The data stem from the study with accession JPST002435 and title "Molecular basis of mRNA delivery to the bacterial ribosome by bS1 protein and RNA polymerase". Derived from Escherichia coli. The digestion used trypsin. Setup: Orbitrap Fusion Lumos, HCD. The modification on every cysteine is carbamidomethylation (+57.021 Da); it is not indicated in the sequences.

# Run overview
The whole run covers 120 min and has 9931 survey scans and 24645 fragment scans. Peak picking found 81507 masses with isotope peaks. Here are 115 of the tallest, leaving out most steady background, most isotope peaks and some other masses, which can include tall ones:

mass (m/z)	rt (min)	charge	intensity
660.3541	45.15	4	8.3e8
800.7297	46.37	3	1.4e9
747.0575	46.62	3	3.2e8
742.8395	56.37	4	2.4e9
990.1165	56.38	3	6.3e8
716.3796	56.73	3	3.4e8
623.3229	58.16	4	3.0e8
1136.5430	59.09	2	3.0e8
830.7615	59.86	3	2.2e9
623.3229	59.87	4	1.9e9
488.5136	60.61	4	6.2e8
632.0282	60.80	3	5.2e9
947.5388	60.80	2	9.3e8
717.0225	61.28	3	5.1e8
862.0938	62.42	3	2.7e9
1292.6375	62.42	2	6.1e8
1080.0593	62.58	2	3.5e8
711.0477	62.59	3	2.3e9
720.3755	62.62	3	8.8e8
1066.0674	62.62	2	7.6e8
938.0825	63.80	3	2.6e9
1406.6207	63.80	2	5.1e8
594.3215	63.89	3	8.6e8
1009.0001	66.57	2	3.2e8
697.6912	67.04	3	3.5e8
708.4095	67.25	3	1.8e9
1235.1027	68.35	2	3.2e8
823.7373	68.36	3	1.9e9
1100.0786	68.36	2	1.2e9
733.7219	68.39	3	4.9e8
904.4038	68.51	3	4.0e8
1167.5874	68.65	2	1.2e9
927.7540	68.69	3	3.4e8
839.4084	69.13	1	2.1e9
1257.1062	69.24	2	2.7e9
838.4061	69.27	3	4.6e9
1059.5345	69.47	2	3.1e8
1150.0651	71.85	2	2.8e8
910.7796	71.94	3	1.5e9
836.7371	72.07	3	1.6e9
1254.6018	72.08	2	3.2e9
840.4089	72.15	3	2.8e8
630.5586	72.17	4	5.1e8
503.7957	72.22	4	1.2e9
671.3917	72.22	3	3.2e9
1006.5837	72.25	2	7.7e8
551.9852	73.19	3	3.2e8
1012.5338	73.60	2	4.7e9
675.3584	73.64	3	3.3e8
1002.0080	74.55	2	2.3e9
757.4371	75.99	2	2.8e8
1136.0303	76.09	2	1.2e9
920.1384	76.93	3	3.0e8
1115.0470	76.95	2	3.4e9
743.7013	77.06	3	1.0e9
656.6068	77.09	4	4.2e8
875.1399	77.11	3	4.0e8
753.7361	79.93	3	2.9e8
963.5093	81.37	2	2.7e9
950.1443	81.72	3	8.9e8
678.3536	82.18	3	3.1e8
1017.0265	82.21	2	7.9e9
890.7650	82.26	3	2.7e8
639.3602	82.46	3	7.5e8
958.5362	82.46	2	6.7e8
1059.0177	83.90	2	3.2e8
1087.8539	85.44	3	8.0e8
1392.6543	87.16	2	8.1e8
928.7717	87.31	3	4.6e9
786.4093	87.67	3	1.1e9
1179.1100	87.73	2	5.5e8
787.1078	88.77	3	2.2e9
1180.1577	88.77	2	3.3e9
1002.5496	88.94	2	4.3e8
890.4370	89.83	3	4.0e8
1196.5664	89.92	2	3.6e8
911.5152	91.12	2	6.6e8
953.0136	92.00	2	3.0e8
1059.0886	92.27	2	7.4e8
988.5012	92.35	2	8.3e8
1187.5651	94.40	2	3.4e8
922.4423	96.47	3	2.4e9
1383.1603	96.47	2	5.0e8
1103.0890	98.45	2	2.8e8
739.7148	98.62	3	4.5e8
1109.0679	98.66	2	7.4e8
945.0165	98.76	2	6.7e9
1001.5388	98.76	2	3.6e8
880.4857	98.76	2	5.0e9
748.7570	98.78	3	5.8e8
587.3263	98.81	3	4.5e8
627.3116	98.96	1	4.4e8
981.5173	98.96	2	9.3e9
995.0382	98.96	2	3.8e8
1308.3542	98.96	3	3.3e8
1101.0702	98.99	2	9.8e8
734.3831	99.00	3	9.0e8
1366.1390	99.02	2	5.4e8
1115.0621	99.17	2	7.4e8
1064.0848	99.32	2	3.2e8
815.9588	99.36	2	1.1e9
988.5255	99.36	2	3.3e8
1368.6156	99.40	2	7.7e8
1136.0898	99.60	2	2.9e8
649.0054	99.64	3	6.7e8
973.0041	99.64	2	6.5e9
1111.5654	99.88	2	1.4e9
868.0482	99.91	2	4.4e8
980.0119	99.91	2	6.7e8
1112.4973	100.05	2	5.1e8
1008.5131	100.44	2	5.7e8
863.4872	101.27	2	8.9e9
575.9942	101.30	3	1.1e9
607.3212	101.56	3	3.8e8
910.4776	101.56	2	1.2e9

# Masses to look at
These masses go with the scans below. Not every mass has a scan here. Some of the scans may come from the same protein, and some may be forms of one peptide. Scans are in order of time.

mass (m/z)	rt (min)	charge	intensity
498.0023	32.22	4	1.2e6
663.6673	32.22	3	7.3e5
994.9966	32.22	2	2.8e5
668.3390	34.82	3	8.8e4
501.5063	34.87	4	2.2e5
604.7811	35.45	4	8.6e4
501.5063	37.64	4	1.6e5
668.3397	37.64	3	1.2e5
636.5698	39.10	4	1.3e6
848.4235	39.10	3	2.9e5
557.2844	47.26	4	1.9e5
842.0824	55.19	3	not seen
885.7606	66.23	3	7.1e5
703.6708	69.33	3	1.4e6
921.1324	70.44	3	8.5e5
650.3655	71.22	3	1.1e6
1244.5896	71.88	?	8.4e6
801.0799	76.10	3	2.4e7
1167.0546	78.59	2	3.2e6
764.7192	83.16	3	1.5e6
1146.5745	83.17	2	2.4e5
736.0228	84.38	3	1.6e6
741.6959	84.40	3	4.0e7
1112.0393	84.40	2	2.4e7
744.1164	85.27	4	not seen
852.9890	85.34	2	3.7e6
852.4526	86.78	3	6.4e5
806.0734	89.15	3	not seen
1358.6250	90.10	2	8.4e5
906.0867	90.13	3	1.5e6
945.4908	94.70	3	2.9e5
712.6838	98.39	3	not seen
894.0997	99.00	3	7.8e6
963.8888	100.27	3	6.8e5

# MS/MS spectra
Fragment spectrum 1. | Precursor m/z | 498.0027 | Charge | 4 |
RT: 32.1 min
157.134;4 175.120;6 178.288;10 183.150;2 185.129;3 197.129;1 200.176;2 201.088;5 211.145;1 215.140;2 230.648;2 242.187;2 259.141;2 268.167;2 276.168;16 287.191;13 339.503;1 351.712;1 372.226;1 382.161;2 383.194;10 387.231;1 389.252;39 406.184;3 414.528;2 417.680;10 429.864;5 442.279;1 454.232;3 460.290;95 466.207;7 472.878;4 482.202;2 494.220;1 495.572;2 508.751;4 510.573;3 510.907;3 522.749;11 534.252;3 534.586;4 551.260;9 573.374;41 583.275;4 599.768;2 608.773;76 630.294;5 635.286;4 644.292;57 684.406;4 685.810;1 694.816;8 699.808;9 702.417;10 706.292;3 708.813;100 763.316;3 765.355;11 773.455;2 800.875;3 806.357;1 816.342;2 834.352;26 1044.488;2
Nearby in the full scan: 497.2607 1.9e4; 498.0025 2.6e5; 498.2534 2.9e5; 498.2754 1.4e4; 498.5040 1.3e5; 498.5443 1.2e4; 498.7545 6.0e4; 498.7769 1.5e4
Identified fragments: 708.813 -> b15^2+ | 460.290 -> y4 | 608.773 -> b13^2+ | 644.292 -> b14^2+ | 573.374 -> y5 | 389.252 -> y3 | 834.352 -> b9 | 276.168 -> y2 | 287.191 -> y5^2+ | 765.355 -> b16^2+ | 522.749 -> b11^2+ | 702.417 -> y6 | 417.680 -> b9^2+ | 383.194 -> internal-PLGD | 551.260 -> b12^2+ | 699.808 -> b15-H2O^2+ | 466.207 -> b10^2+ | 175.120 -> y1 | 201.088 -> internal-AE | 429.864 -> b14^3+ | 635.286 -> b14-H2O^2+ | 472.878 -> b15^3+ | 583.275 -> internal-PLGDAE | 684.406 -> y6-H2O | 157.134 -> internal-IA-CO | 534.586 -> b17^3+ M+1 | 185.129 -> internal-IA | 800.875 -> b17^2+ | 510.907 -> b16^3+ M+1 | 510.573 -> b16^3+ | 534.252 -> b17^3+ | 706.292 -> b7 | 454.232 -> internal-PLGDA | 763.316 -> b8 | 406.184 -> b13^3+ | 382.161 -> b8^2+ | 230.648 -> y4^2+ | 259.141 -> y2-NH3 | 599.768 -> b13-H2O^2+ | 215.140 -> internal-LT | 183.150 -> internal-PL-CO | 268.167 -> internal-PLG | 482.202 -> b5 | 1044.488 -> b11 | 773.455 -> y7 | 816.342 -> b9-H2O | 387.231 -> y7^2+ | 197.129 -> internal-LT-H2O | 372.226 -> y3-NH3 | 351.712 -> y6^2+ | 442.279 -> y4-H2O | 806.357 -> a9 | 211.145 -> internal-PL
Best match: AGTHDSHGAPLGDAEIALTR (0.99)
From: Transketolase 1 (tktA, P27302)

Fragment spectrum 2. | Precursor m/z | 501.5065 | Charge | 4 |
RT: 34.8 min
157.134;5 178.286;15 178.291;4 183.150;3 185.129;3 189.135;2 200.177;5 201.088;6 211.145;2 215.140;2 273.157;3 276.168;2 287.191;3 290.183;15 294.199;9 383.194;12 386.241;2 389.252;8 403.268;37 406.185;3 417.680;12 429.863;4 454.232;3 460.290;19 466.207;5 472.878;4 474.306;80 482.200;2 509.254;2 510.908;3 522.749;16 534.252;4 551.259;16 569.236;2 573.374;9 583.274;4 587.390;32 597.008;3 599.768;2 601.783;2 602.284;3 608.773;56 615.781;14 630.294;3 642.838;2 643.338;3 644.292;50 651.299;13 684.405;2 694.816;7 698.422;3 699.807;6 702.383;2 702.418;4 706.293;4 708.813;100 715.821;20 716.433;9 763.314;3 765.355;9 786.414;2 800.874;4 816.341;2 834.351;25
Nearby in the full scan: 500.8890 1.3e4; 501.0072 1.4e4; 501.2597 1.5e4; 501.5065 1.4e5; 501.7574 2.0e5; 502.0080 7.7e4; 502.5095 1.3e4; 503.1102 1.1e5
Relative to scan 1, the neutral mass is about 14.02 Da heavier. Recurring here: that scan's b13^3+, b14^2+, b14^3+, b15^2+, b15^3+, b16^2+, b17^2+ and b17^3+. Moved by the same mass: that scan's y1 to 189.135, y2 to 290.183, y3 to 403.268, y4 to 474.306, y5 to 587.390.
Identified fragments: 708.813 -> b15^2+ | 474.306 -> y4 | 608.773 -> b13^2+ | 644.292 -> b14^2+ | 403.268 -> y3 | 587.390 -> y5 | 834.351 -> b9 | 551.259 -> b12^2+ | 522.749 -> b11^2+ | 290.183 -> y2 | 417.680 -> b9^2+ | 383.194 -> internal-PLGD | 716.433 -> y6 | 294.199 -> y5^2+ | 765.355 -> b16^2+ | 699.807 -> b15-H2O^2+ | 201.088 -> internal-AE | 466.207 -> b10^2+ | 157.134 -> internal-IA-CO | 800.874 -> b17^2+ | 706.293 -> b7 | 583.274 -> internal-PLGDAE | 429.863 -> b14^3+ | 472.878 -> b15^3+ | 534.252 -> b17^3+ | 185.129 -> internal-IA | 454.232 -> internal-PLGDA | 183.150 -> internal-PL-CO | 273.157 -> y2-NH3 | 406.185 -> b13^3+ | 763.314 -> b8 | 698.422 -> y6-H2O | 599.768 -> b13-H2O^2+ | 482.200 -> b5 | 189.135 -> y1 | 816.341 -> b9-H2O | 215.140 -> internal-LT | 386.241 -> y3-NH3 | 569.236 -> b6 | 211.145 -> internal-PL
Best match: AGTHDSHGAPLGDAEIALTR(+14.02) (0.90)
From: Transketolase 1 (tktA, P27302)

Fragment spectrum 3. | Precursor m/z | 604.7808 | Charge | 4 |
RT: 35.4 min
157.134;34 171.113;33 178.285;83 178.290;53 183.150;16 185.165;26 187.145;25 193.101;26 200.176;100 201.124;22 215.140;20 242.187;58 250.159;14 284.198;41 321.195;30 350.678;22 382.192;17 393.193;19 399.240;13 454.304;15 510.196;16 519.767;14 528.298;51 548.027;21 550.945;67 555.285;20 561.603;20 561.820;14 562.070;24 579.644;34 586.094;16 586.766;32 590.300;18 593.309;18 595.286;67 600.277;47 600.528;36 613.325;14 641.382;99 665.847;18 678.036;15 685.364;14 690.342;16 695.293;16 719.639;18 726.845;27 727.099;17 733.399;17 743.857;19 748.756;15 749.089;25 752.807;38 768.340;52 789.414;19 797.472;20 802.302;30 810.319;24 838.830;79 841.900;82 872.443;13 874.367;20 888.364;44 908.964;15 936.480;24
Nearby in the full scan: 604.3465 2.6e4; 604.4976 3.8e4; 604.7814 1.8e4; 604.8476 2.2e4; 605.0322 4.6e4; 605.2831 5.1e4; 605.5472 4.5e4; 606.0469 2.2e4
Identified fragments: 641.382 -> y5 | 838.830 -> b14^2+ | 242.187 -> y2-H2O | 528.298 -> y4 | 600.277 -> p-H2O^4+ | 888.364 -> b15^2+ | 752.807 -> b12^2+ | 600.528 -> p-NH3^4+ | 586.766 -> b9^2+ | 321.195 -> y5^2+ | 802.302 -> b6 | 810.319 -> b13^2+ | 797.472 -> y7 | 743.857 -> y13^2+ | 719.639 -> b18^3+ | 382.192 -> internal-IMH | 510.196 -> b4 | 695.293 -> b11^2+ | 399.240 -> y7^2+
Best match: HNEEYEKIEGCDDGVIMHLK (0.99)
From: Soluble pyridine nucleotide transhydrogenase (sthA, Q8X727)

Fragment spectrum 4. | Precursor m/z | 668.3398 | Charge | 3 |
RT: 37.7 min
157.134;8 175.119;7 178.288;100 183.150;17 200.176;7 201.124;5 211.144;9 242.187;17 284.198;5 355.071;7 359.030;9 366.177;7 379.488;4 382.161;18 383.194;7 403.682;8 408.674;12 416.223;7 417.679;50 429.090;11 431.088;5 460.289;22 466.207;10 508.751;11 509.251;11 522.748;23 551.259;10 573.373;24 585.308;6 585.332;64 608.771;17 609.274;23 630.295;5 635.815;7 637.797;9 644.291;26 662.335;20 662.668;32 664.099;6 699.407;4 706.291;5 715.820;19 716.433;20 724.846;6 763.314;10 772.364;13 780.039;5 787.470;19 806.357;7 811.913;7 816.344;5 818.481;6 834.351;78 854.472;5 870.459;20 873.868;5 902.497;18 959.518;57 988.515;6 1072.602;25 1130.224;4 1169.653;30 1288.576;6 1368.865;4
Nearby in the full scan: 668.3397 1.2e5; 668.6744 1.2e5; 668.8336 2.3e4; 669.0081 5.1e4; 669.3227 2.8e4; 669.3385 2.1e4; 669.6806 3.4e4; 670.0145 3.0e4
Same neutral mass as scan 2, at another charge, but 3 min later. A modification may sit on another residue here, which would move the fragments between the two sites. Recurring here: scan 2's b9, b9^2+, b10^2+, b11^2+, b12^2+, b13^2+, b14^2+ and y6.
Identified fragments: 834.351 -> b9 | 585.332 -> y11^2+ | 959.518 -> y9 | 417.679 -> b9^2+ | 662.668 -> p-NH3^3+ | 1169.653 -> y11 | 644.291 -> b14^2+ | 1072.602 -> y10 | 573.373 -> y5 | 609.274 -> b13^2+ M+1 | 522.748 -> b11^2+ | 460.289 -> y4 | 662.335 -> p-H2O^3+ | 716.433 -> y6 | 715.820 -> b15^2+ | 787.470 -> y7 | 902.497 -> y8 | 382.161 -> b8^2+ | 608.771 -> b13^2+ | 183.150 -> internal-PL-CO | 772.364 -> b16^2+ | 408.674 -> b9-H2O^2+ | 763.314 -> b8 | 466.207 -> b10^2+ | 551.259 -> b12^2+ | 211.144 -> internal-PL | 175.119 -> y1 | 383.194 -> internal-PLGD | 806.357 -> a9 | 706.291 -> b7 | 816.344 -> b9-H2O | 699.407 -> y6-NH3
Best match: AGTHDSHGAPLGDAE(+14.02)IALTR (0.90)
From: Transketolase 1 (tktA, P27302)

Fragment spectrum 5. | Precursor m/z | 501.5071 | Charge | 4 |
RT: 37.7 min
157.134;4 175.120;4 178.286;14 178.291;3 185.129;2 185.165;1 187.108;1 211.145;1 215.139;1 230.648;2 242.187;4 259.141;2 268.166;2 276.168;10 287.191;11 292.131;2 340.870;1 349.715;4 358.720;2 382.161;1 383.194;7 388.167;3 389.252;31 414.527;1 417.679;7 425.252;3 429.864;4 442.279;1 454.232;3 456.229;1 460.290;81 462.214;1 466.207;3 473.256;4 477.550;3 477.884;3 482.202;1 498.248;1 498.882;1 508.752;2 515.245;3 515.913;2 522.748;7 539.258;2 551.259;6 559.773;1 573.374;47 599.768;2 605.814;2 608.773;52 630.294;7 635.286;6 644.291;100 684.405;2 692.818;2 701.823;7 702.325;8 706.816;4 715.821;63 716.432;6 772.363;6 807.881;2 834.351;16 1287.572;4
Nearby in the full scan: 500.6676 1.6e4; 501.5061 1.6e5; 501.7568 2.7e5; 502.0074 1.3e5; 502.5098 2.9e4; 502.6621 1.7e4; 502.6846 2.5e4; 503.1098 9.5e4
The same neutral mass as scan 4, at another charge and at about the same time. The peaks in common include scan 4's b13^2+, b14^2+, b15^2+, b16^2+, y1, y4, y5 and y6.
Identified fragments: 644.291 -> b14^2+ | 460.290 -> y4 | 715.821 -> b15^2+ | 608.773 -> b13^2+ | 573.374 -> y5 | 389.252 -> y3 | 834.351 -> b9 | 287.191 -> y5^2+ | 276.168 -> y2 | 522.748 -> b11^2+ | 417.679 -> b9^2+ | 383.194 -> internal-PLGD | 635.286 -> b14-H2O^2+ | 772.363 -> b16^2+ | 716.432 -> y6 | 551.259 -> b12^2+ | 1287.572 -> b14 | 175.120 -> y1 | 157.134 -> internal-IA-CO | 706.816 -> b15-H2O^2+ | 349.715 -> y6-H2O^2+ | 429.864 -> b14^3+ | 515.245 -> b16^3+ | 477.884 -> b15^3+ M+1 | 477.550 -> b15^3+ | 466.207 -> b10^2+ | 454.232 -> internal-PLGDA | 807.881 -> b17^2+ | 259.141 -> y2-NH3 | 358.720 -> y6^2+ | 599.768 -> b13-H2O^2+ | 230.648 -> y4^2+ | 185.129 -> internal-IA | 268.166 -> internal-PLG | 382.161 -> b8^2+ | 442.279 -> y4-H2O | 211.145 -> internal-PL | 482.202 -> b5 | 215.139 -> internal-LT
Best match: AGTHDSHGAPLGDAE(+14.02)IALTR (0.90)
From: Transketolase 1 (tktA, P27302)

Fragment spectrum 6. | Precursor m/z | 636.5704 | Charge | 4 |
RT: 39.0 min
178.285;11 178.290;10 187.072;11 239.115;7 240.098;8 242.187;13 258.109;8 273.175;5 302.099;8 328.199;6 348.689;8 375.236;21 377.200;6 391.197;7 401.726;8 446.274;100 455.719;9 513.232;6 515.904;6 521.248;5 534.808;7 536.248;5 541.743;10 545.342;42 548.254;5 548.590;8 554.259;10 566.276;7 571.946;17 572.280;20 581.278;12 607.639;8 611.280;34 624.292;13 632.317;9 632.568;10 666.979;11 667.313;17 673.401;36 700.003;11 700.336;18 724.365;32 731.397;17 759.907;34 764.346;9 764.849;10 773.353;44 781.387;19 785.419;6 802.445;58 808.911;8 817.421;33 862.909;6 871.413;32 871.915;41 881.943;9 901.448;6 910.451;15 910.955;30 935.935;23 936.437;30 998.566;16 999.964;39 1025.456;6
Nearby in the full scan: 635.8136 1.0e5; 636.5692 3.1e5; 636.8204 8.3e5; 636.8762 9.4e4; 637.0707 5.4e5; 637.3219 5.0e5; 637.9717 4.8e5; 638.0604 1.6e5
Identified fragments: 446.274 -> y4 | 802.445 -> y7 | 773.353 -> b15^2+ | 545.342 -> y5 | 871.915 -> b17^2+ M+1 | 999.964 -> b19^2+ | 673.401 -> y6 | 759.907 -> y14^2+ | 611.280 -> b6 | 817.421 -> y15^2+ | 724.365 -> b7 | 871.413 -> b17^2+ | 936.437 -> b18^2+ M+1 | 910.955 -> y17^2+ M+1 | 935.935 -> b18^2+ | 375.236 -> y3 | 781.387 -> b8 | 700.336 -> b20^3+ M+1 | 731.397 -> y13^2+ | 667.313 -> b19^3+ M+1 | 998.566 -> y9 | 910.451 -> y17^2+ | 624.292 -> b18^3+ | 581.278 -> b17^3+ | 187.072 -> internal-GE | 666.979 -> b19^3+ | 700.003 -> b20^3+ | 764.849 -> b15-H2O^2+ M+1 | 541.743 -> b11^2+ | 632.568 -> p-NH3^4+ M+1 | 554.259 -> b5 | 764.346 -> b15-H2O^2+ | 455.719 -> b9^2+ | 881.943 -> y16^2+ | 632.317 -> p-NH3^4+ | 401.726 -> y7^2+ | 302.099 -> internal-GED | 548.590 -> b16^3+ M+1 | 240.098 -> internal-EQ-H2O | 258.109 -> internal-EQ | 808.911 -> y15-NH3^2+ | 239.115 -> b2 | 391.197 -> b8^2+ | 513.232 -> b10^2+ | 785.419 -> y7-NH3 | 515.904 -> b15^3+ | 1025.456 -> b10 | 328.199 -> y6-H2O^2+ | 901.448 -> y17-H2O^2+ | 548.254 -> b16^3+ | 536.248 -> b5-H2O | 273.175 -> y5^2+
Best match: THDSIGLGEDGPTHQPVEQVASLR (0.99)
From: Transketolase 1 (tktA, P27302)

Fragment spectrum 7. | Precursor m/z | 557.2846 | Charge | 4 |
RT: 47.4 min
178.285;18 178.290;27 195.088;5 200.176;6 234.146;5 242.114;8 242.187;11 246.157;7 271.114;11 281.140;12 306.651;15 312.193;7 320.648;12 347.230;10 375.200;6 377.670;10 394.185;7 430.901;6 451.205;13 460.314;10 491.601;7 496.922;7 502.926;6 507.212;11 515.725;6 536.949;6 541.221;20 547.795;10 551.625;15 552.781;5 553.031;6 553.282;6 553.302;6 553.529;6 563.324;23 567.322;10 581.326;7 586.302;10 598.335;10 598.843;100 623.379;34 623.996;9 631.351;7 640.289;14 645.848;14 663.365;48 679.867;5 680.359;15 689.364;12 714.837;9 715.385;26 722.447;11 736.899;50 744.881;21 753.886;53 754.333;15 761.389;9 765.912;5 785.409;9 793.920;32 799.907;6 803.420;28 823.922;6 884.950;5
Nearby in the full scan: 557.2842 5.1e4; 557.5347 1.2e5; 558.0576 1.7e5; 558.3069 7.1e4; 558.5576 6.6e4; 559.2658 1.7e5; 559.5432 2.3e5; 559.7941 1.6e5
Identified fragments: 598.843 -> y11^2+ | 736.899 -> y13^2+ | 663.365 -> y12^2+ | 793.920 -> y14^2+ | 563.324 -> y10^2+ | 541.221 -> b5 | 754.333 -> b7 | 640.289 -> b6 | 451.205 -> b8^2+ | 320.648 -> b6^2+ | 507.212 -> b9-NH3^2+ | 271.114 -> b5^2+ | 377.670 -> b7^2+ | 785.409 -> y14-NH3^2+ | 394.185 -> b4 | 246.157 -> y2 | 491.601 -> y13^3+ | 553.529 -> p-NH3^4+ M+2 | 553.282 -> p-NH3^4+ M+1 | 515.725 -> b9^2+ | 553.031 -> p-NH3^4+ | 375.200 -> y3 | 552.781 -> p-H2O^4+ | 195.088 -> b2
Best match: GHAQM(+15.99)VNFEALRPLAAEEAR (0.99)
From: USG-1 protein (usg, P08390)

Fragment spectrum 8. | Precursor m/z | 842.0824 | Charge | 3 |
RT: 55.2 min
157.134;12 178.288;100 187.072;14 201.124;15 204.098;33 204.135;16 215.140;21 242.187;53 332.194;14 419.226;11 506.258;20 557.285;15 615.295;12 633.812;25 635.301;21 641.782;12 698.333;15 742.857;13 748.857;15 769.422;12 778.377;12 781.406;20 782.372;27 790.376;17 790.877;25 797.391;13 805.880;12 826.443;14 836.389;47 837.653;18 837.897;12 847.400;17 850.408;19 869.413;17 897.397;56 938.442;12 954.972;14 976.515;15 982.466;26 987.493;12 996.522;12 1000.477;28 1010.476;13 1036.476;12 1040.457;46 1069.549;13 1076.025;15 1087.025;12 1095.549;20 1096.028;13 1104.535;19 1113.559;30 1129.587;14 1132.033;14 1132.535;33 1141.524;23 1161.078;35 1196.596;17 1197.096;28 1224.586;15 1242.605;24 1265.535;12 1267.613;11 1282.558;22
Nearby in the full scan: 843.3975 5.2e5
Identified fragments: 1161.078 -> b24^2+ | 204.098 -> y2 | 1197.096 -> b25^2+ M+1 | 633.812 -> b13^2+ | 790.877 -> b16-H2O^2+ M+1 | 1104.535 -> b23^2+ | 790.376 -> b16-H2O^2+ | 869.413 -> b18-H2O^2+ | 1196.596 -> b25^2+ | 1076.025 -> b22^2+ | 698.333 -> b14^2+ | 748.857 -> b15^2+ | 187.072 -> y2-NH3 | 1129.587 -> y12 | 826.443 -> y9 | 1096.028 -> b23-NH3^2+ | 769.422 -> y8 | 938.442 -> b9
Best match: TPGHPEVGYTAGVETTTGPLGQGIAN (0.90)
From: Transketolase 1 (tktA, P27302)

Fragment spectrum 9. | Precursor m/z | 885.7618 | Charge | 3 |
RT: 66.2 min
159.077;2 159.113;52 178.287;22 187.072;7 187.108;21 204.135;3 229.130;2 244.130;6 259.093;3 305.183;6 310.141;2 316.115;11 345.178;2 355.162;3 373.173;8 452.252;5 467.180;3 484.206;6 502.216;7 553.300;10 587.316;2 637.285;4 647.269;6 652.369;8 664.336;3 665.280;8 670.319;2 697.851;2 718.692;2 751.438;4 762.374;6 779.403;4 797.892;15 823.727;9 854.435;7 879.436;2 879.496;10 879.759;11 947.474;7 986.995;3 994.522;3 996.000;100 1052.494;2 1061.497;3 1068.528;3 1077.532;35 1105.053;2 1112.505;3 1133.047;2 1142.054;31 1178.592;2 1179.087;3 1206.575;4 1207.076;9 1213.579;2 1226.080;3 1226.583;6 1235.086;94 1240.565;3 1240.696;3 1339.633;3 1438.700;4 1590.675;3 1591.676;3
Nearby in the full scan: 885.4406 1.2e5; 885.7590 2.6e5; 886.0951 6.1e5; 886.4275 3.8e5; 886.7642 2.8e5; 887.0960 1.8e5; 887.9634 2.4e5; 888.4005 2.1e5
Identified fragments: 996.000 -> y18^2+ | 1235.086 -> y22^2+ | 159.113 -> a2 | 1077.532 -> y19^2+ | 1142.054 -> y20^2+ | 187.108 -> b2 | 797.892 -> y15^2+ | 316.115 -> internal-GEE | 879.759 -> p-H2O^3+ | 553.300 -> y5 | 879.496 -> y9 | 1207.076 -> y21^2+ M+1 | 823.727 -> y22^3+ | 665.280 -> b6 | 652.369 -> y6 | 373.173 -> b4 | 947.474 -> y17^2+ | 502.216 -> b5 | 187.072 -> internal-GE | 854.435 -> y16^2+ | 305.183 -> y3 | 484.206 -> b5-H2O | 244.130 -> b3 | 762.374 -> y14^2+ | 647.269 -> b6-H2O | 1226.583 -> b22^2+ | 452.252 -> y4 | 1206.575 -> y21^2+ | 751.438 -> y7 | 637.285 -> a6 | 986.995 -> y18-H2O^2+ | 204.135 -> y2 | 1226.080 -> y22-H2O^2+ | 355.162 -> b4-H2O | 1068.528 -> y19-H2O^2+ | 994.522 -> y10 | 1061.497 -> b9 | 259.093 -> internal-EE | 345.178 -> a4 | 1133.047 -> y20-H2O^2+ | 159.077 -> internal-TG | 697.851 -> y13^2+
Best match: SVGEEYPWLAERDEDGAVVTFTGK (0.99)
From: Molybdopterin synthase catalytic subunit (moaE, P30749)

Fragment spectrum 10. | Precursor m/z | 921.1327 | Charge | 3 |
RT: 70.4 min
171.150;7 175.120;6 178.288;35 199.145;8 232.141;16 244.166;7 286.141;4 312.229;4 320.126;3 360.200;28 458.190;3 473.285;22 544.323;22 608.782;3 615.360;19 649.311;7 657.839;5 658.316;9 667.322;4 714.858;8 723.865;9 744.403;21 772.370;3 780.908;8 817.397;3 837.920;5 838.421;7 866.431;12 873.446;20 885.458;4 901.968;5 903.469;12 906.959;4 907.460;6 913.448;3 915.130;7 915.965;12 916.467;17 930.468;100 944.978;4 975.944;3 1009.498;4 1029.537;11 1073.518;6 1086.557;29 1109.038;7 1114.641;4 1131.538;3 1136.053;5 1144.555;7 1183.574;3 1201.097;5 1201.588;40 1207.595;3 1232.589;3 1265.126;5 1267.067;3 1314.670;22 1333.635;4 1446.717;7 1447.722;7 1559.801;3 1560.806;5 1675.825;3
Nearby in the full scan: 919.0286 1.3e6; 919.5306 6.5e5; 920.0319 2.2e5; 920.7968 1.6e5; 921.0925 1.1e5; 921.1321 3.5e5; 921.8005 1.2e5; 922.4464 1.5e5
Identified fragments: -
Best match: unassigned

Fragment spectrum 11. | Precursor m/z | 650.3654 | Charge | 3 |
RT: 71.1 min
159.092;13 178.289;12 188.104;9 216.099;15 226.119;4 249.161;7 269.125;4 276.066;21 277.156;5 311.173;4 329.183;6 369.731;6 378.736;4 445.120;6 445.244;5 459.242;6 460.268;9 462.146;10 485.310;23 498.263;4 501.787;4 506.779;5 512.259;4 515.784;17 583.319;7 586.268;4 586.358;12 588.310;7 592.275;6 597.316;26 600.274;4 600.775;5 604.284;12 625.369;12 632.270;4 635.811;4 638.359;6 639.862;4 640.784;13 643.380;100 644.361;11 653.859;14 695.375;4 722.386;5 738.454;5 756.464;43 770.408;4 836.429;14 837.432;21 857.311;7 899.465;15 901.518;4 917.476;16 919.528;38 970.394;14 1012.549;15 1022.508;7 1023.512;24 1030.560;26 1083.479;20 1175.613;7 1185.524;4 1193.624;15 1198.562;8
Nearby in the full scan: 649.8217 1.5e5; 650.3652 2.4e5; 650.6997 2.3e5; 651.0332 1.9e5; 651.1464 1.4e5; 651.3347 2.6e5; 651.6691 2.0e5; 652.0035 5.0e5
Identified fragments: 643.380 -> y6 | 756.464 -> y7 | 919.528 -> y8 | 597.316 -> b10^2+ | 1030.560 -> b9 | 485.310 -> y4 | 515.784 -> b9^2+ | 917.476 -> b8 | 1193.624 -> b10 | 899.465 -> b8-H2O | 1012.549 -> b9-H2O | 653.859 -> b11^2+ | 625.369 -> y6-H2O | 586.358 -> y5 | 644.361 -> p-H2O^3+ | 460.268 -> y8^2+ | 1175.613 -> b10-H2O | 588.310 -> b10-H2O^2+ | 249.161 -> internal-LY-CO | 459.242 -> b8^2+ | 369.731 -> y7-H2O^2+ | 277.156 -> internal-LY | 738.454 -> y7-H2O | 506.779 -> b9-H2O^2+ | 770.408 -> b7 | 378.736 -> y7^2+ | 226.119 -> internal-PQ | 901.518 -> y8-H2O | 695.375 -> b6-H2O
Best match: EQDKIVGFLYLGTPQLK (0.90)
From: Putative NAD(P)H nitroreductase YdjA (ydjA, P0ACY2)

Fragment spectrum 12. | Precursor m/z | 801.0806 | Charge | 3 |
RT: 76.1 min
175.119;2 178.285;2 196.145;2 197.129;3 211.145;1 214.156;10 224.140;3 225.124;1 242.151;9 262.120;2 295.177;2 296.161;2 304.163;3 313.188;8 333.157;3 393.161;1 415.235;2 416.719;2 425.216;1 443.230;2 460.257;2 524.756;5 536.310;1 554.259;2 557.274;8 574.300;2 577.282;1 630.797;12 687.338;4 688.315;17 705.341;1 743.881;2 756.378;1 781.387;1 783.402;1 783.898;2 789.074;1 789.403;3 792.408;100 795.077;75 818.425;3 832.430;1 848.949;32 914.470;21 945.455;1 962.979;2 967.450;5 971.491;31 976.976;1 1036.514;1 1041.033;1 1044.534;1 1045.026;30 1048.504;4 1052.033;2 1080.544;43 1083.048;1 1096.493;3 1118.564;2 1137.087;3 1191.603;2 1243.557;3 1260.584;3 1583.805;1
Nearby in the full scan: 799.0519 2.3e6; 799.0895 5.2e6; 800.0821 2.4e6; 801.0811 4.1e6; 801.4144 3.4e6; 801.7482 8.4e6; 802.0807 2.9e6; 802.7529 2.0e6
Identified fragments: 792.408 -> y14^2+ | 795.077 -> p-H2O^3+ | 1080.544 -> y19^2+ | 848.949 -> y15^2+ | 971.491 -> y17^2+ | 1045.026 -> y18^2+ | 914.470 -> y16^2+ | 688.315 -> b6-NH3 | 630.797 -> y11^2+ | 214.156 -> a2 | 242.151 -> b2 | 313.188 -> b3 | 557.274 -> b5-NH3 | 524.756 -> y9^2+ | 687.338 -> y12^2+ | 1048.504 -> y9 | 304.163 -> y2 | 818.425 -> b7 | 1137.087 -> y20^2+ | 333.157 -> internal-AFN | 1260.584 -> y11 | 224.140 -> b2-H2O | 1243.557 -> y11-NH3 | 743.881 -> y13^2+ | 262.120 -> internal-FN | 443.230 -> b4-NH3 | 460.257 -> b4 | 296.161 -> b3-NH3 | 175.119 -> y1 | 962.979 -> y17-NH3^2+ | 295.177 -> b3-H2O | 416.719 -> y7^2+ | 783.898 -> y14-NH3^2+ | 574.300 -> b5 | 705.341 -> b6 | 832.430 -> y7 | 225.124 -> b2-NH3 | 211.145 -> internal-LP | 393.161 -> internal-FNM | 1583.805 -> y14 | 783.402 -> y14-H2O^2+ | 1036.514 -> y18-NH3^2+ | 1041.033 -> b19-NH3^2+ | 536.310 -> internal-PLLPD
Best match: QLAFNMLPLLPDSEGSVREER (0.99)
From: USG-1 protein (usg, P08390)

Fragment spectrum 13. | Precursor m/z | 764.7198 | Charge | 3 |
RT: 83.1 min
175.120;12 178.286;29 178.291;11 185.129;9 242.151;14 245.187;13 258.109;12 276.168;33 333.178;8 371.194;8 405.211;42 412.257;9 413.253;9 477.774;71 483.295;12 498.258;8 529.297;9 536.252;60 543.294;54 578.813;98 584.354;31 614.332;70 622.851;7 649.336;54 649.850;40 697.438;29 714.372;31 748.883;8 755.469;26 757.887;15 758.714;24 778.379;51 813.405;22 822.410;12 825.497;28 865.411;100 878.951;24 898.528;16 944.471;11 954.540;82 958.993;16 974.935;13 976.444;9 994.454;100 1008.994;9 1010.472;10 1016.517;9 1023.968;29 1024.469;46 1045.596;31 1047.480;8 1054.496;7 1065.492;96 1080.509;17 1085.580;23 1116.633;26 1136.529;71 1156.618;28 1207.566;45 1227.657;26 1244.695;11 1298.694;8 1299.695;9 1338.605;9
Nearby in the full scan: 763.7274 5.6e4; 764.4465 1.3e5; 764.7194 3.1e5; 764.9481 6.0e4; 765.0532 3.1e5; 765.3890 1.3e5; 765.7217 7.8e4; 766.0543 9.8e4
Identified fragments: 865.411 -> y7 | 994.454 -> y8 | 578.813 -> b10^2+ | 1065.492 -> y9 | 954.540 -> b8 | 477.774 -> b8^2+ | 1136.529 -> y10 | 614.332 -> b11^2+ | 536.252 -> y4 | 649.336 -> y5 | 543.294 -> b9^2+ | 778.379 -> y6 | 1207.566 -> y11 | 405.211 -> y3 | 649.850 -> b12^2+ | 276.168 -> y2 | 584.354 -> b5 | 714.372 -> b13^2+ | 697.438 -> b6 | 1156.618 -> b10 | 825.497 -> b7 | 1227.657 -> b11 | 878.951 -> b16^2+ | 758.714 -> p-H2O^3+ | 1085.580 -> b9 | 813.405 -> b15-H2O^2+ | 757.887 -> b14^2+ | 242.151 -> internal-LQ | 175.120 -> y1 | 822.410 -> b15^2+ | 258.109 -> internal-QE | 944.471 -> b17^2+ | 1010.472 -> y18-NH3^2+ | 1008.994 -> b18^2+ | 413.253 -> b7^2+ | 976.444 -> y8-H2O | 1338.605 -> y12 | 1299.695 -> b12 M+1 | 748.883 -> b14-H2O^2+ | 1047.480 -> y9-H2O | 371.194 -> internal-LQE | 1298.694 -> b12
Best match: RVQSILQEMAAAESEIMETR (0.99)
From: Uncharacterized HTH-type transcriptional regulator YafC (yafC, P30864)

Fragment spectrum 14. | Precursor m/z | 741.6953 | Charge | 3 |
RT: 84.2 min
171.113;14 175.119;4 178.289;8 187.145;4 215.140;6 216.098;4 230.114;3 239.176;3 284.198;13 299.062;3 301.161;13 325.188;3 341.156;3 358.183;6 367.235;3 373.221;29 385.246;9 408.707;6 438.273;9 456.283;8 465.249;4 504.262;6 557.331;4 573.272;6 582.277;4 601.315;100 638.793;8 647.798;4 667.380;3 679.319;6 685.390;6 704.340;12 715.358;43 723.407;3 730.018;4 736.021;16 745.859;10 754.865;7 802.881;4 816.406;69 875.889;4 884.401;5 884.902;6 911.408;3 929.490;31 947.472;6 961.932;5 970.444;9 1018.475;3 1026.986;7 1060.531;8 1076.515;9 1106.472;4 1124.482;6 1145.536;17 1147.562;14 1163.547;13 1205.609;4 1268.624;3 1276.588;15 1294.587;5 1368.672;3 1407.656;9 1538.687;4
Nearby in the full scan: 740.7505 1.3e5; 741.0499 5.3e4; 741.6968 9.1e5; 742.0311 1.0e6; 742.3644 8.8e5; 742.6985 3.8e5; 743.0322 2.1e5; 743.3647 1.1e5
Identified fragments: 601.315 -> y5 | 816.406 -> y7 | 715.358 -> y6 | 929.490 -> y8 | 373.221 -> y3 | 1145.536 -> b11-H2O | 736.021 -> p-NH3^3+ | 171.113 -> b2 | 1147.562 -> y10 | 301.161 -> y5^2+ | 284.198 -> b3 | 1163.547 -> b11 | 438.273 -> b5-H2O | 1076.515 -> b10 | 970.444 -> y17^2+ | 385.246 -> b4 | 1060.531 -> y9 | 456.283 -> b5 | 1026.986 -> y18^2+ | 947.472 -> b9 | 685.390 -> b7 | 884.902 -> y15^2+ M+1 | 408.707 -> y7^2+ | 504.262 -> y4 | 215.140 -> internal-IT | 358.183 -> y6^2+ | 961.932 -> y17-NH3^2+ | 1294.587 -> b12 | 884.401 -> y15^2+ | 1538.687 -> y13 | 216.098 -> internal-TN | 557.331 -> b6 | 187.145 -> internal-IT-CO | 465.249 -> y8^2+ | 875.889 -> y15-NH3^2+ | 175.119 -> y1 | 1018.475 -> y18-NH3^2+ | 367.235 -> b4-H2O | 911.408 -> y16-NH3^2+ | 667.380 -> b7-H2O | 230.114 -> internal-TQ
Best match: AVITATQMMESMITNPMPTR (0.99)
From: Pyruvate kinase II (pykA, P21599)

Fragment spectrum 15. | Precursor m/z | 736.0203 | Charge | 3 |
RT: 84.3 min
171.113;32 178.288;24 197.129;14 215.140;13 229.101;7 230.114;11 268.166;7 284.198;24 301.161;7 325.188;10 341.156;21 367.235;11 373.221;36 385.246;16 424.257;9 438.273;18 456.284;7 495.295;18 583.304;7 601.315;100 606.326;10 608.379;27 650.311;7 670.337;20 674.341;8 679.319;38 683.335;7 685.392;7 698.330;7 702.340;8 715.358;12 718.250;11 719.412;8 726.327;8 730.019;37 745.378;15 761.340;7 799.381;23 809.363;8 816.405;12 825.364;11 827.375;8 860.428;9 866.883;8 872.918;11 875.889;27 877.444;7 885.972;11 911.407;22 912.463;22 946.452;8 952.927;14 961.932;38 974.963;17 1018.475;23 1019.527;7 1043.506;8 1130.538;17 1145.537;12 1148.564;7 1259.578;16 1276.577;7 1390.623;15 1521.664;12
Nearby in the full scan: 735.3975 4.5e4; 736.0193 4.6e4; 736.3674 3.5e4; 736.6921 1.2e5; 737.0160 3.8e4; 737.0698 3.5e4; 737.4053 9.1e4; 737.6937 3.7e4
Identified fragments: -
Best match: no confident match

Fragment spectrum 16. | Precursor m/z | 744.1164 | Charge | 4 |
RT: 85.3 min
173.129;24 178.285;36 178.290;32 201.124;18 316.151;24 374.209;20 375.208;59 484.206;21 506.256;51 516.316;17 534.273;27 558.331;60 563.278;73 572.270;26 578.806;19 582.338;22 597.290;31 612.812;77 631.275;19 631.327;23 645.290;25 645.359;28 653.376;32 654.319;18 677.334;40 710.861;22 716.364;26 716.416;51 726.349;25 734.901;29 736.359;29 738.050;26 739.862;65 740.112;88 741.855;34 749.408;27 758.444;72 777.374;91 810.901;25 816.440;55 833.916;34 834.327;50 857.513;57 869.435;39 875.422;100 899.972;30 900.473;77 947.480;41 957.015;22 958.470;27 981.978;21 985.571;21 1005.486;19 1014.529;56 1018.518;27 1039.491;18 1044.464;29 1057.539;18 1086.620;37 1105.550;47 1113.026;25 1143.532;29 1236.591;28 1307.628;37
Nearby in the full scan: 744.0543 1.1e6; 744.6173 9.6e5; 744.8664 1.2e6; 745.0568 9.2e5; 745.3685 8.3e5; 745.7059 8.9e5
Identified fragments: 875.422 -> y16^2+ | 777.374 -> b13^2+ | 740.112 -> p-NH3^4+ M+1 | 612.812 -> b10^2+ | 563.278 -> b9^2+ | 739.862 -> p-NH3^4+ | 375.208 -> b6^2+ | 816.440 -> y7 | 506.256 -> b8^2+ | 1105.550 -> y10 | 947.480 -> y8 | 677.334 -> b11^2+ | 869.435 -> b15^2+ | 1307.628 -> y12 | 833.916 -> b14^2+ | 741.855 -> b12^2+ | 653.376 -> y6 | 1236.591 -> y11 | 1018.518 -> y9 | 749.408 -> b6 | 810.901 -> y15^2+ | 1113.026 -> y20^2+ | 582.338 -> y5 | 710.861 -> y13^2+ | 981.978 -> y18^2+ | 1005.486 -> b18-NH3^2+ | 1039.491 -> y19^2+ | 654.319 -> y12^2+
Best match: HRLDVQFDNVEEAIAMSAMYAANHLK (0.99)
From: Pyruvate kinase II (pykA, P21599)

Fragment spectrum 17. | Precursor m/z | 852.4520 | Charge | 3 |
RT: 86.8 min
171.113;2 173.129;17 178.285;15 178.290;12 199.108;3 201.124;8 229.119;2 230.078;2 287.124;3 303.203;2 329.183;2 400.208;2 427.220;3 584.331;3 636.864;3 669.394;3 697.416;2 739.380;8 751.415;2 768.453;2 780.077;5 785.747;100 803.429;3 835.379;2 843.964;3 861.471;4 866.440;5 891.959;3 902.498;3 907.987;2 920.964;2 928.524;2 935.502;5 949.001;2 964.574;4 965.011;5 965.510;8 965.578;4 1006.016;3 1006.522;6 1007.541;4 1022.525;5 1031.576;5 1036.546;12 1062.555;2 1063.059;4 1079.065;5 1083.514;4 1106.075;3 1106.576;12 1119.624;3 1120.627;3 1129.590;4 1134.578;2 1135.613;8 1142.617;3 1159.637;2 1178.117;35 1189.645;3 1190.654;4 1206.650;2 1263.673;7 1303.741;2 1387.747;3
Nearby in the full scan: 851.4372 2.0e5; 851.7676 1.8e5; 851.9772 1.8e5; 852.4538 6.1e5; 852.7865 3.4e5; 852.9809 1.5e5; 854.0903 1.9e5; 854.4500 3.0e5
Identified fragments: 785.747 -> y21^3+ | 1178.117 -> y21^2+ | 173.129 -> a2 | 201.124 -> b2 | 965.510 -> y17^2+ M+1 | 1079.065 -> y19^2+ | 1022.525 -> y18^2+ | 1031.576 -> y10 | 965.011 -> y17^2+ | 1129.590 -> y20^2+ | 861.471 -> y8 | 1142.617 -> y11-NH3 | 636.864 -> y12^2+ | 427.220 -> internal-PTLD | 1387.747 -> y13 | 303.203 -> y3 | 907.987 -> y16^2+ | 1159.637 -> y11
Best match: TVPTLDNWQLDLQGISDKLDGVK (0.99)
From: Histidinol-phosphate aminotransferase (hisC, P06986)

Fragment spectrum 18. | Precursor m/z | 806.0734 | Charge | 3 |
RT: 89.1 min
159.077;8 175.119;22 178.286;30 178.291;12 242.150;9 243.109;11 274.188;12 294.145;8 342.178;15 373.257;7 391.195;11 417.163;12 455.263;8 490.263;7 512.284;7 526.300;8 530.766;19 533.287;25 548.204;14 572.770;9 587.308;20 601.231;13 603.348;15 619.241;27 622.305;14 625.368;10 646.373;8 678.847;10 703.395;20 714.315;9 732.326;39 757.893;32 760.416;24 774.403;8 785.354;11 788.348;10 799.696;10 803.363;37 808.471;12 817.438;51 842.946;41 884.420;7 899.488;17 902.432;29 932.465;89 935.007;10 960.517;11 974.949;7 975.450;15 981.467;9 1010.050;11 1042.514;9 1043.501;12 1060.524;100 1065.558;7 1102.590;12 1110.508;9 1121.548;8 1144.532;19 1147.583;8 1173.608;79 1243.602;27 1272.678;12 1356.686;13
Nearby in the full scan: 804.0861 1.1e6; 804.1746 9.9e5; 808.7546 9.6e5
Identified fragments: 1060.524 -> y10 | 932.465 -> y9 | 1173.608 -> y11 | 817.438 -> y8 | 842.946 -> y16^2+ | 732.326 -> b7 | 803.363 -> b8 | 757.893 -> y14^2+ | 902.432 -> b9 | 619.241 -> b6 | 1243.602 -> b12 | 533.287 -> y4 | 760.416 -> y7 | 175.119 -> y1 | 587.308 -> y11^2+ | 703.395 -> y6 | 1144.532 -> b11 | 530.766 -> y10^2+ | 899.488 -> y17^2+ | 342.178 -> internal-VNQ | 548.204 -> b5 | 1356.686 -> b13 | 601.231 -> b6-H2O | 274.188 -> y2 | 1043.501 -> y10-NH3 | 1272.678 -> y12 | 417.163 -> b4 | 243.109 -> internal-NQ | 785.354 -> b8-H2O | 935.007 -> y18^2+ | 1042.514 -> y10-H2O | 242.150 -> internal-IQ | 714.315 -> b7-H2O | 455.263 -> internal-NQVI | 646.373 -> y5 | 159.077 -> b2 | 373.257 -> y3 | 884.420 -> b9-H2O
Best match: SAEEMALAVNQVIQDGGGLCVVR (0.99)
From: Adenine deaminase (ade, Q7A9L5)

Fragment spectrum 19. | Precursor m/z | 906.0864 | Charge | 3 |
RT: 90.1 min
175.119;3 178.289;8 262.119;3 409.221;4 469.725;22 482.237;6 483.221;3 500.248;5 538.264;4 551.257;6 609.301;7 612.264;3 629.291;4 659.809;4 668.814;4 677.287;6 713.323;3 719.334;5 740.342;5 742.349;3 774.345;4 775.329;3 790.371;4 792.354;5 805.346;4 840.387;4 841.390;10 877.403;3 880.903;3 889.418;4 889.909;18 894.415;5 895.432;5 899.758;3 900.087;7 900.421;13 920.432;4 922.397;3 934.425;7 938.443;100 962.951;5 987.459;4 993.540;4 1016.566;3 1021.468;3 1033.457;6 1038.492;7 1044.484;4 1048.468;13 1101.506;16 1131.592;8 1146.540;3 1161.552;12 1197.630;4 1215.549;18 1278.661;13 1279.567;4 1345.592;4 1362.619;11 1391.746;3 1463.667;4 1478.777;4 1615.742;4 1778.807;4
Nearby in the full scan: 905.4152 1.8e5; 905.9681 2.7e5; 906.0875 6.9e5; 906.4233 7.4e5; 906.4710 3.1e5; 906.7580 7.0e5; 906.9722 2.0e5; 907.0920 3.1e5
Identified fragments: 938.443 -> y8 | 469.725 -> y8^2+ | 1215.549 -> y10 | 1101.506 -> y9 | 900.421 -> p-H2O^3+ M+1 | 1362.619 -> y11 | 841.390 -> y7 | 609.301 -> y5 | 1038.492 -> b10 | 900.087 -> p-H2O^3+ | 482.237 -> b6-H2O | 551.257 -> y9^2+ | 500.248 -> b6 | 792.354 -> b8 | 962.951 -> y16^2+ | 740.342 -> y6 | 1463.667 -> y12 | 889.418 -> y15^2+ | 1778.807 -> b16 | 1615.742 -> b15 | 774.345 -> b8-H2O | 409.221 -> y3 | 1345.592 -> y11-NH3 | 920.432 -> y8-H2O | 538.264 -> y4 | 1044.484 -> y17^2+ | 629.291 -> b7 | 922.397 -> b9-NH3 | 880.903 -> y15-NH3^2+ | 262.119 -> internal-FN | 483.221 -> b6-NH3 | 175.119 -> y1 | 775.329 -> b8-NH3 | 1021.468 -> b10-NH3 | 612.264 -> b7-NH3
Best match: GGGNTIEYFVNTTFNYPTMAEAYR (0.99)
From: Soluble pyridine nucleotide transhydrogenase (sthA, Q8X727)

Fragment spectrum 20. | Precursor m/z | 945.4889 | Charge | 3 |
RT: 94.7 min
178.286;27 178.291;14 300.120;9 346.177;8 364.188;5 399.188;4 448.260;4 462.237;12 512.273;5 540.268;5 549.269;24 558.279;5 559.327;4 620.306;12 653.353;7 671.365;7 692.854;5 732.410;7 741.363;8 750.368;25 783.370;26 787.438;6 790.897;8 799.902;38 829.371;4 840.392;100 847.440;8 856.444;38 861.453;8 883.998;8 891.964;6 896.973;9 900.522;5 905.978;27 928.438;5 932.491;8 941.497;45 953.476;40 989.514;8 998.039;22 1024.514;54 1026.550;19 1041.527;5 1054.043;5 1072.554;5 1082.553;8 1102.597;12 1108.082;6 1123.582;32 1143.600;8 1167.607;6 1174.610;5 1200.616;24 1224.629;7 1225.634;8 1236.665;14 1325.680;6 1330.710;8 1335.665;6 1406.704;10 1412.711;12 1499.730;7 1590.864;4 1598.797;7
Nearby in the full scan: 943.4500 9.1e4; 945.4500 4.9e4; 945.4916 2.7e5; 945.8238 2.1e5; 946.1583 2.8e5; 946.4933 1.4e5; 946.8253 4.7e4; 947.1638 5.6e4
Identified fragments: 840.392 -> y7 | 1024.514 -> y9 | 941.497 -> b18^2+ | 953.476 -> y8 | 799.902 -> b15^2+ | 856.444 -> b16^2+ | 1123.582 -> y10 | 905.978 -> b17^2+ | 783.370 -> y6 | 750.368 -> b14^2+ | 549.269 -> y4 | 1200.616 -> b11 | 998.039 -> b19^2+ | 1026.550 -> b20^2+ | 1236.665 -> y11 | 462.237 -> y3 | 620.306 -> y5 | 300.120 -> internal-PSD | 896.973 -> b17-H2O^2+ | 847.440 -> b16-H2O^2+ | 741.363 -> b14-H2O^2+ | 1082.553 -> y20^2+ | 790.897 -> b15-H2O^2+ | 932.491 -> b18-H2O^2+ | 1143.600 -> b22^2+ | 1598.797 -> b15 | 671.365 -> b6 | 1499.730 -> b14 | 653.353 -> b6-H2O | 1108.082 -> b21^2+ | 1335.665 -> b25-H2O^2+ | 540.268 -> b5-H2O | 1054.043 -> y19^2+ | 692.854 -> b13^2+ | 512.273 -> internal-PSDVL | 558.279 -> b5 | 1072.554 -> b10 | 399.188 -> internal-PSDV
Best match: DVLETLGTDKQPSDVLVALGYASWEK (0.99)
From: UPF0301 protein YqgE (yqgE, Q8XCW1)

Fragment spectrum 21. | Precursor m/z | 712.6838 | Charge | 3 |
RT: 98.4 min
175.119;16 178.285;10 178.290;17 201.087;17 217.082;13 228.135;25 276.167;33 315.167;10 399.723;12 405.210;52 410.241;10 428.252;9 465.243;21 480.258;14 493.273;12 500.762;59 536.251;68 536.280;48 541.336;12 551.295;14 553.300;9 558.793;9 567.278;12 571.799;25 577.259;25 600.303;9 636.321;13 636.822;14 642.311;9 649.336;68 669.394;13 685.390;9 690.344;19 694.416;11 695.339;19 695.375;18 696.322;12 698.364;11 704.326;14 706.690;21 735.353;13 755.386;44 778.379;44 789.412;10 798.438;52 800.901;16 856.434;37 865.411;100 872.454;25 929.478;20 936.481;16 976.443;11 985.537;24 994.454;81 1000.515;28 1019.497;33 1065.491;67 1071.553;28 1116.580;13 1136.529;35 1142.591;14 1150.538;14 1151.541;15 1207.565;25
Relative to scan 13, this peptide measures about 156.11 Da lighter. The peaks in common include scan 13's y4, y5, y6, y7, y8, y9, y10 and y11. Shifted by that mass: scan 13's b5 to 428.252 (b4 here), b6 to 541.336 (b5 here), b7 to 669.394 (b6 here), b8 to 798.438 (b7 here), b9 to 929.478 (b8 here).
Identified fragments: 865.411 -> y7 | 994.454 -> y8 | 649.336 -> y5 | 536.251 -> y4 | 1065.491 -> y9 | 798.438 -> b7 | 405.210 -> y3 | 778.379 -> y6 | 1136.529 -> y10 | 276.167 -> y2 | 1071.553 -> b10 | 1000.515 -> b9 | 1207.565 -> y11 | 228.135 -> b2 | 929.478 -> b8 | 201.087 -> internal-AE | 175.119 -> y1 | 1142.591 -> b11 | 217.082 -> internal-ES | 669.394 -> b6 | 541.336 -> b5 | 976.443 -> y8-H2O | 410.241 -> b4-H2O | 315.167 -> b3 | 428.252 -> b4
Best match: VQSILQEMAAAESEIMETR (0.99)
From: Uncharacterized HTH-type transcriptional regulator YafC (yafC, P30864)

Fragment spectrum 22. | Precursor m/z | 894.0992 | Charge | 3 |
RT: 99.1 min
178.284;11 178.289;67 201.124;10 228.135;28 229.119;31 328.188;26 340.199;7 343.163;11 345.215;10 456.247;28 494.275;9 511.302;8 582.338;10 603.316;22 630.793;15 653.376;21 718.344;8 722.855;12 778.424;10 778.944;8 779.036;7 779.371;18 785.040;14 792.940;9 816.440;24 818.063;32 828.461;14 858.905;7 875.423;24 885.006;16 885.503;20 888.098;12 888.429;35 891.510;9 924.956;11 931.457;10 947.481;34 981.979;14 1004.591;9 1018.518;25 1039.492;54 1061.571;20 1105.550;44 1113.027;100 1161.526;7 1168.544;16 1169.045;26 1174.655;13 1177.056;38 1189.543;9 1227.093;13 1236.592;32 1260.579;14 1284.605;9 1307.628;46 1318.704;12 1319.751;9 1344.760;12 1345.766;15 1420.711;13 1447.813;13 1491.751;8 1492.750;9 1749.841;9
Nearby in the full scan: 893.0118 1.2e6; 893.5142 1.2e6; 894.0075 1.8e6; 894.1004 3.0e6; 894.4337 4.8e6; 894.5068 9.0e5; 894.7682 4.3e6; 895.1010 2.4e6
Compared with scan 16, the neutral mass is about 293.16 Da lighter. The peaks in common include scan 16's y9, y10, y11, y12, y16^2+, y18^2+, y19^2+ and y20^2+. Shifted by that mass: scan 16's b6 to 456.247 (b4 here).
Identified fragments: 1113.027 -> y20^2+ | 1039.492 -> y19^2+ | 1307.628 -> y12 | 1105.550 -> y10 | 1177.056 -> y21^2+ | 888.429 -> p-NH3^3+ | 947.481 -> y8 | 818.063 -> y22^3+ | 1236.592 -> y11 | 229.119 -> b2 | 228.135 -> internal-VQ | 456.247 -> b4 | 1169.045 -> y21-NH3^2+ M+1 | 328.188 -> b3 | 1018.518 -> y9 | 875.423 -> y16^2+ | 816.440 -> y7 | 603.316 -> b5 | 653.376 -> y6 | 1168.544 -> y21-NH3^2+ | 981.979 -> y18^2+ | 785.040 -> y21^3+ | 1260.579 -> b11 | 1420.711 -> y13 | 888.098 -> p-H2O^3+ | 924.956 -> y17^2+ | 343.163 -> internal-DVQ | 201.124 -> a2 | 931.457 -> b8 | 582.338 -> y5 | 1189.543 -> b10 | 1492.750 -> y14 M+1 | 1749.841 -> y16 | 494.275 -> y4-NH3 | 511.302 -> y4 | 1491.751 -> y14 | 718.344 -> b6
Best match: LDVQFDNVEEAIAMSAMYAANHLK (0.99)
From: Pyruvate kinase II (pykA, P21599)

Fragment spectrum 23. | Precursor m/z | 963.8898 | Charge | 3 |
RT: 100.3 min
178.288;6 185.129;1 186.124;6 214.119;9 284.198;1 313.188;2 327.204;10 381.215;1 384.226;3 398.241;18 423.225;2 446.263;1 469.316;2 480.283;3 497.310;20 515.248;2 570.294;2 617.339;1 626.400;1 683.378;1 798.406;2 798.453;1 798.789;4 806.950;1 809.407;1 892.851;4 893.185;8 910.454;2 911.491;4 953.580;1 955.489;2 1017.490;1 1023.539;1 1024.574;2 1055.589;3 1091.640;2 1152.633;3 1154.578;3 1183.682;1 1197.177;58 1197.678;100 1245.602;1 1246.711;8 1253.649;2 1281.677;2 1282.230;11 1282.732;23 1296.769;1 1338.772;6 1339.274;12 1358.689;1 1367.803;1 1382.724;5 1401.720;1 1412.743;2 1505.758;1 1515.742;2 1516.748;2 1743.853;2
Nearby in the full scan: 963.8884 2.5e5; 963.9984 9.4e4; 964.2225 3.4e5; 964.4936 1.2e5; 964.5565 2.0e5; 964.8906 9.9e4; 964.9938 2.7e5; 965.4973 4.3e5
Identified fragments: 1197.678 -> y23^2+ M+1 | 1197.177 -> y23^2+ | 1282.732 -> y25^2+ M+1 | 497.310 -> b5 | 398.241 -> b4 | 1339.274 -> y26^2+ M+1 | 1282.230 -> y25^2+ | 327.204 -> b3 | 214.119 -> b2 | 1246.711 -> y24^2+ | 893.185 -> y26^3+ M+1 | 1338.772 -> y26^2+ | 186.124 -> a2 | 892.851 -> y26^3+ | 1055.589 -> y10 | 480.283 -> b5-NH3 | 469.316 -> a5 | 423.225 -> y8^2+ | 185.129 -> internal-IA | 284.198 -> internal-VIA | 617.339 -> y6 | 1367.803 -> y13 | 1183.682 -> y11 | 381.215 -> b4-NH3 | 1296.769 -> y12
Best match: NVIAVPDSLTSQLLAALKPLIDQGGLSR (0.90)
From: USG-1 protein (usg, P08390)

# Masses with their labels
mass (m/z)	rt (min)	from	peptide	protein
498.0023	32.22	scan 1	AGTHDSHGAPLGDAEIALTR	tktA
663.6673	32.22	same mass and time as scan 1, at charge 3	AGTHDSHGAPLGDAEIALTR	tktA
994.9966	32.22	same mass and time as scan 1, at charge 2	AGTHDSHGAPLGDAEIALTR	tktA
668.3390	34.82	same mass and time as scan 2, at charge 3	AGTHDSHGAPLGDAEIALTR(+14.02)	tktA
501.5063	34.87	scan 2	AGTHDSHGAPLGDAEIALTR(+14.02)	tktA
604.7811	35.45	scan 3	HNEEYEKIEGCDDGVIMHLK	sthA
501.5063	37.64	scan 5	AGTHDSHGAPLGDAE(+14.02)IALTR	tktA
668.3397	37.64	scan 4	AGTHDSHGAPLGDAE(+14.02)IALTR	tktA
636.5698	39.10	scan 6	THDSIGLGEDGPTHQPVEQVASLR	tktA
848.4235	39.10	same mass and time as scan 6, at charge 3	THDSIGLGEDGPTHQPVEQVASLR	tktA
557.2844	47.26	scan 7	GHAQM(+15.99)VNFEALRPLAAEEAR	usg
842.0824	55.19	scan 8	TPGHPEVGYTAGVETTTGPLGQGIAN	tktA
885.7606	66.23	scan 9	SVGEEYPWLAERDEDGAVVTFTGK	moaE
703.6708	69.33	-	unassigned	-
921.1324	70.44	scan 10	unassigned	-
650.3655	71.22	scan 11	EQDKIVGFLYLGTPQLK	ydjA
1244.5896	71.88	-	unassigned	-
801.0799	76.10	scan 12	QLAFNMLPLLPDSEGSVREER	usg
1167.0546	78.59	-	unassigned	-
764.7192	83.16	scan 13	RVQSILQEMAAAESEIMETR	yafC
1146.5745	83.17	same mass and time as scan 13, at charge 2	RVQSILQEMAAAESEIMETR	yafC
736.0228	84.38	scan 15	unassigned	-
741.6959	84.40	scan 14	AVITATQMMESMITNPMPTR	pykA
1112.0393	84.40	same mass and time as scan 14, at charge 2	AVITATQMMESMITNPMPTR	pykA
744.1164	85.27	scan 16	HRLDVQFDNVEEAIAMSAMYAANHLK	pykA
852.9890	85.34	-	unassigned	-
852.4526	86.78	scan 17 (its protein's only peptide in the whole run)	TVPTLDNWQLDLQGISDKLDGVK	hisC (rests on one peptide)
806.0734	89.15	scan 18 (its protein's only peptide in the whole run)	SAEEMALAVNQVIQDGGGLCVVR	ade (rests on one peptide)
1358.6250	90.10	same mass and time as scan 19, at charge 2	GGGNTIEYFVNTTFNYPTMAEAYR	sthA
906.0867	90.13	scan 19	GGGNTIEYFVNTTFNYPTMAEAYR	sthA
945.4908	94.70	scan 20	DVLETLGTDKQPSDVLVALGYASWEK	yqgE
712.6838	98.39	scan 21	VQSILQEMAAAESEIMETR	yafC
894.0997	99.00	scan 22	LDVQFDNVEEAIAMSAMYAANHLK	pykA
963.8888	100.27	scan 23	NVIAVPDSLTSQLLAALKPLIDQGGLSR	usg

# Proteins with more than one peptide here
- Scans 1, 2, 4, 5, 6 and 8: 3 peptides of Transketolase 1 (tktA, P27302). These scans cover residues 97-122, 255-274 and 460-483 of its 663 residues.
- Scans 3 and 19: 2 peptides of Soluble pyridine nucleotide transhydrogenase (sthA, Q8X727). These scans cover residues 236-255 and 432-455 of its 466 residues.
- Scans 7, 12 and 23: 3 peptides of USG-1 protein (usg, P08390). These scans cover residues 125-152, 194-214 and 243-262 of its 337 residues.
- Scans 13 and 21: 2 peptides of Uncharacterized HTH-type transcriptional regulator YafC (yafC, P30864). These scans cover residues 69-88 of its 304 residues.
- Scans 14, 16 and 22: 3 peptides of Pyruvate kinase II (pykA, P21599). These scans cover residues 279-298 and 352-377 of its 480 residues.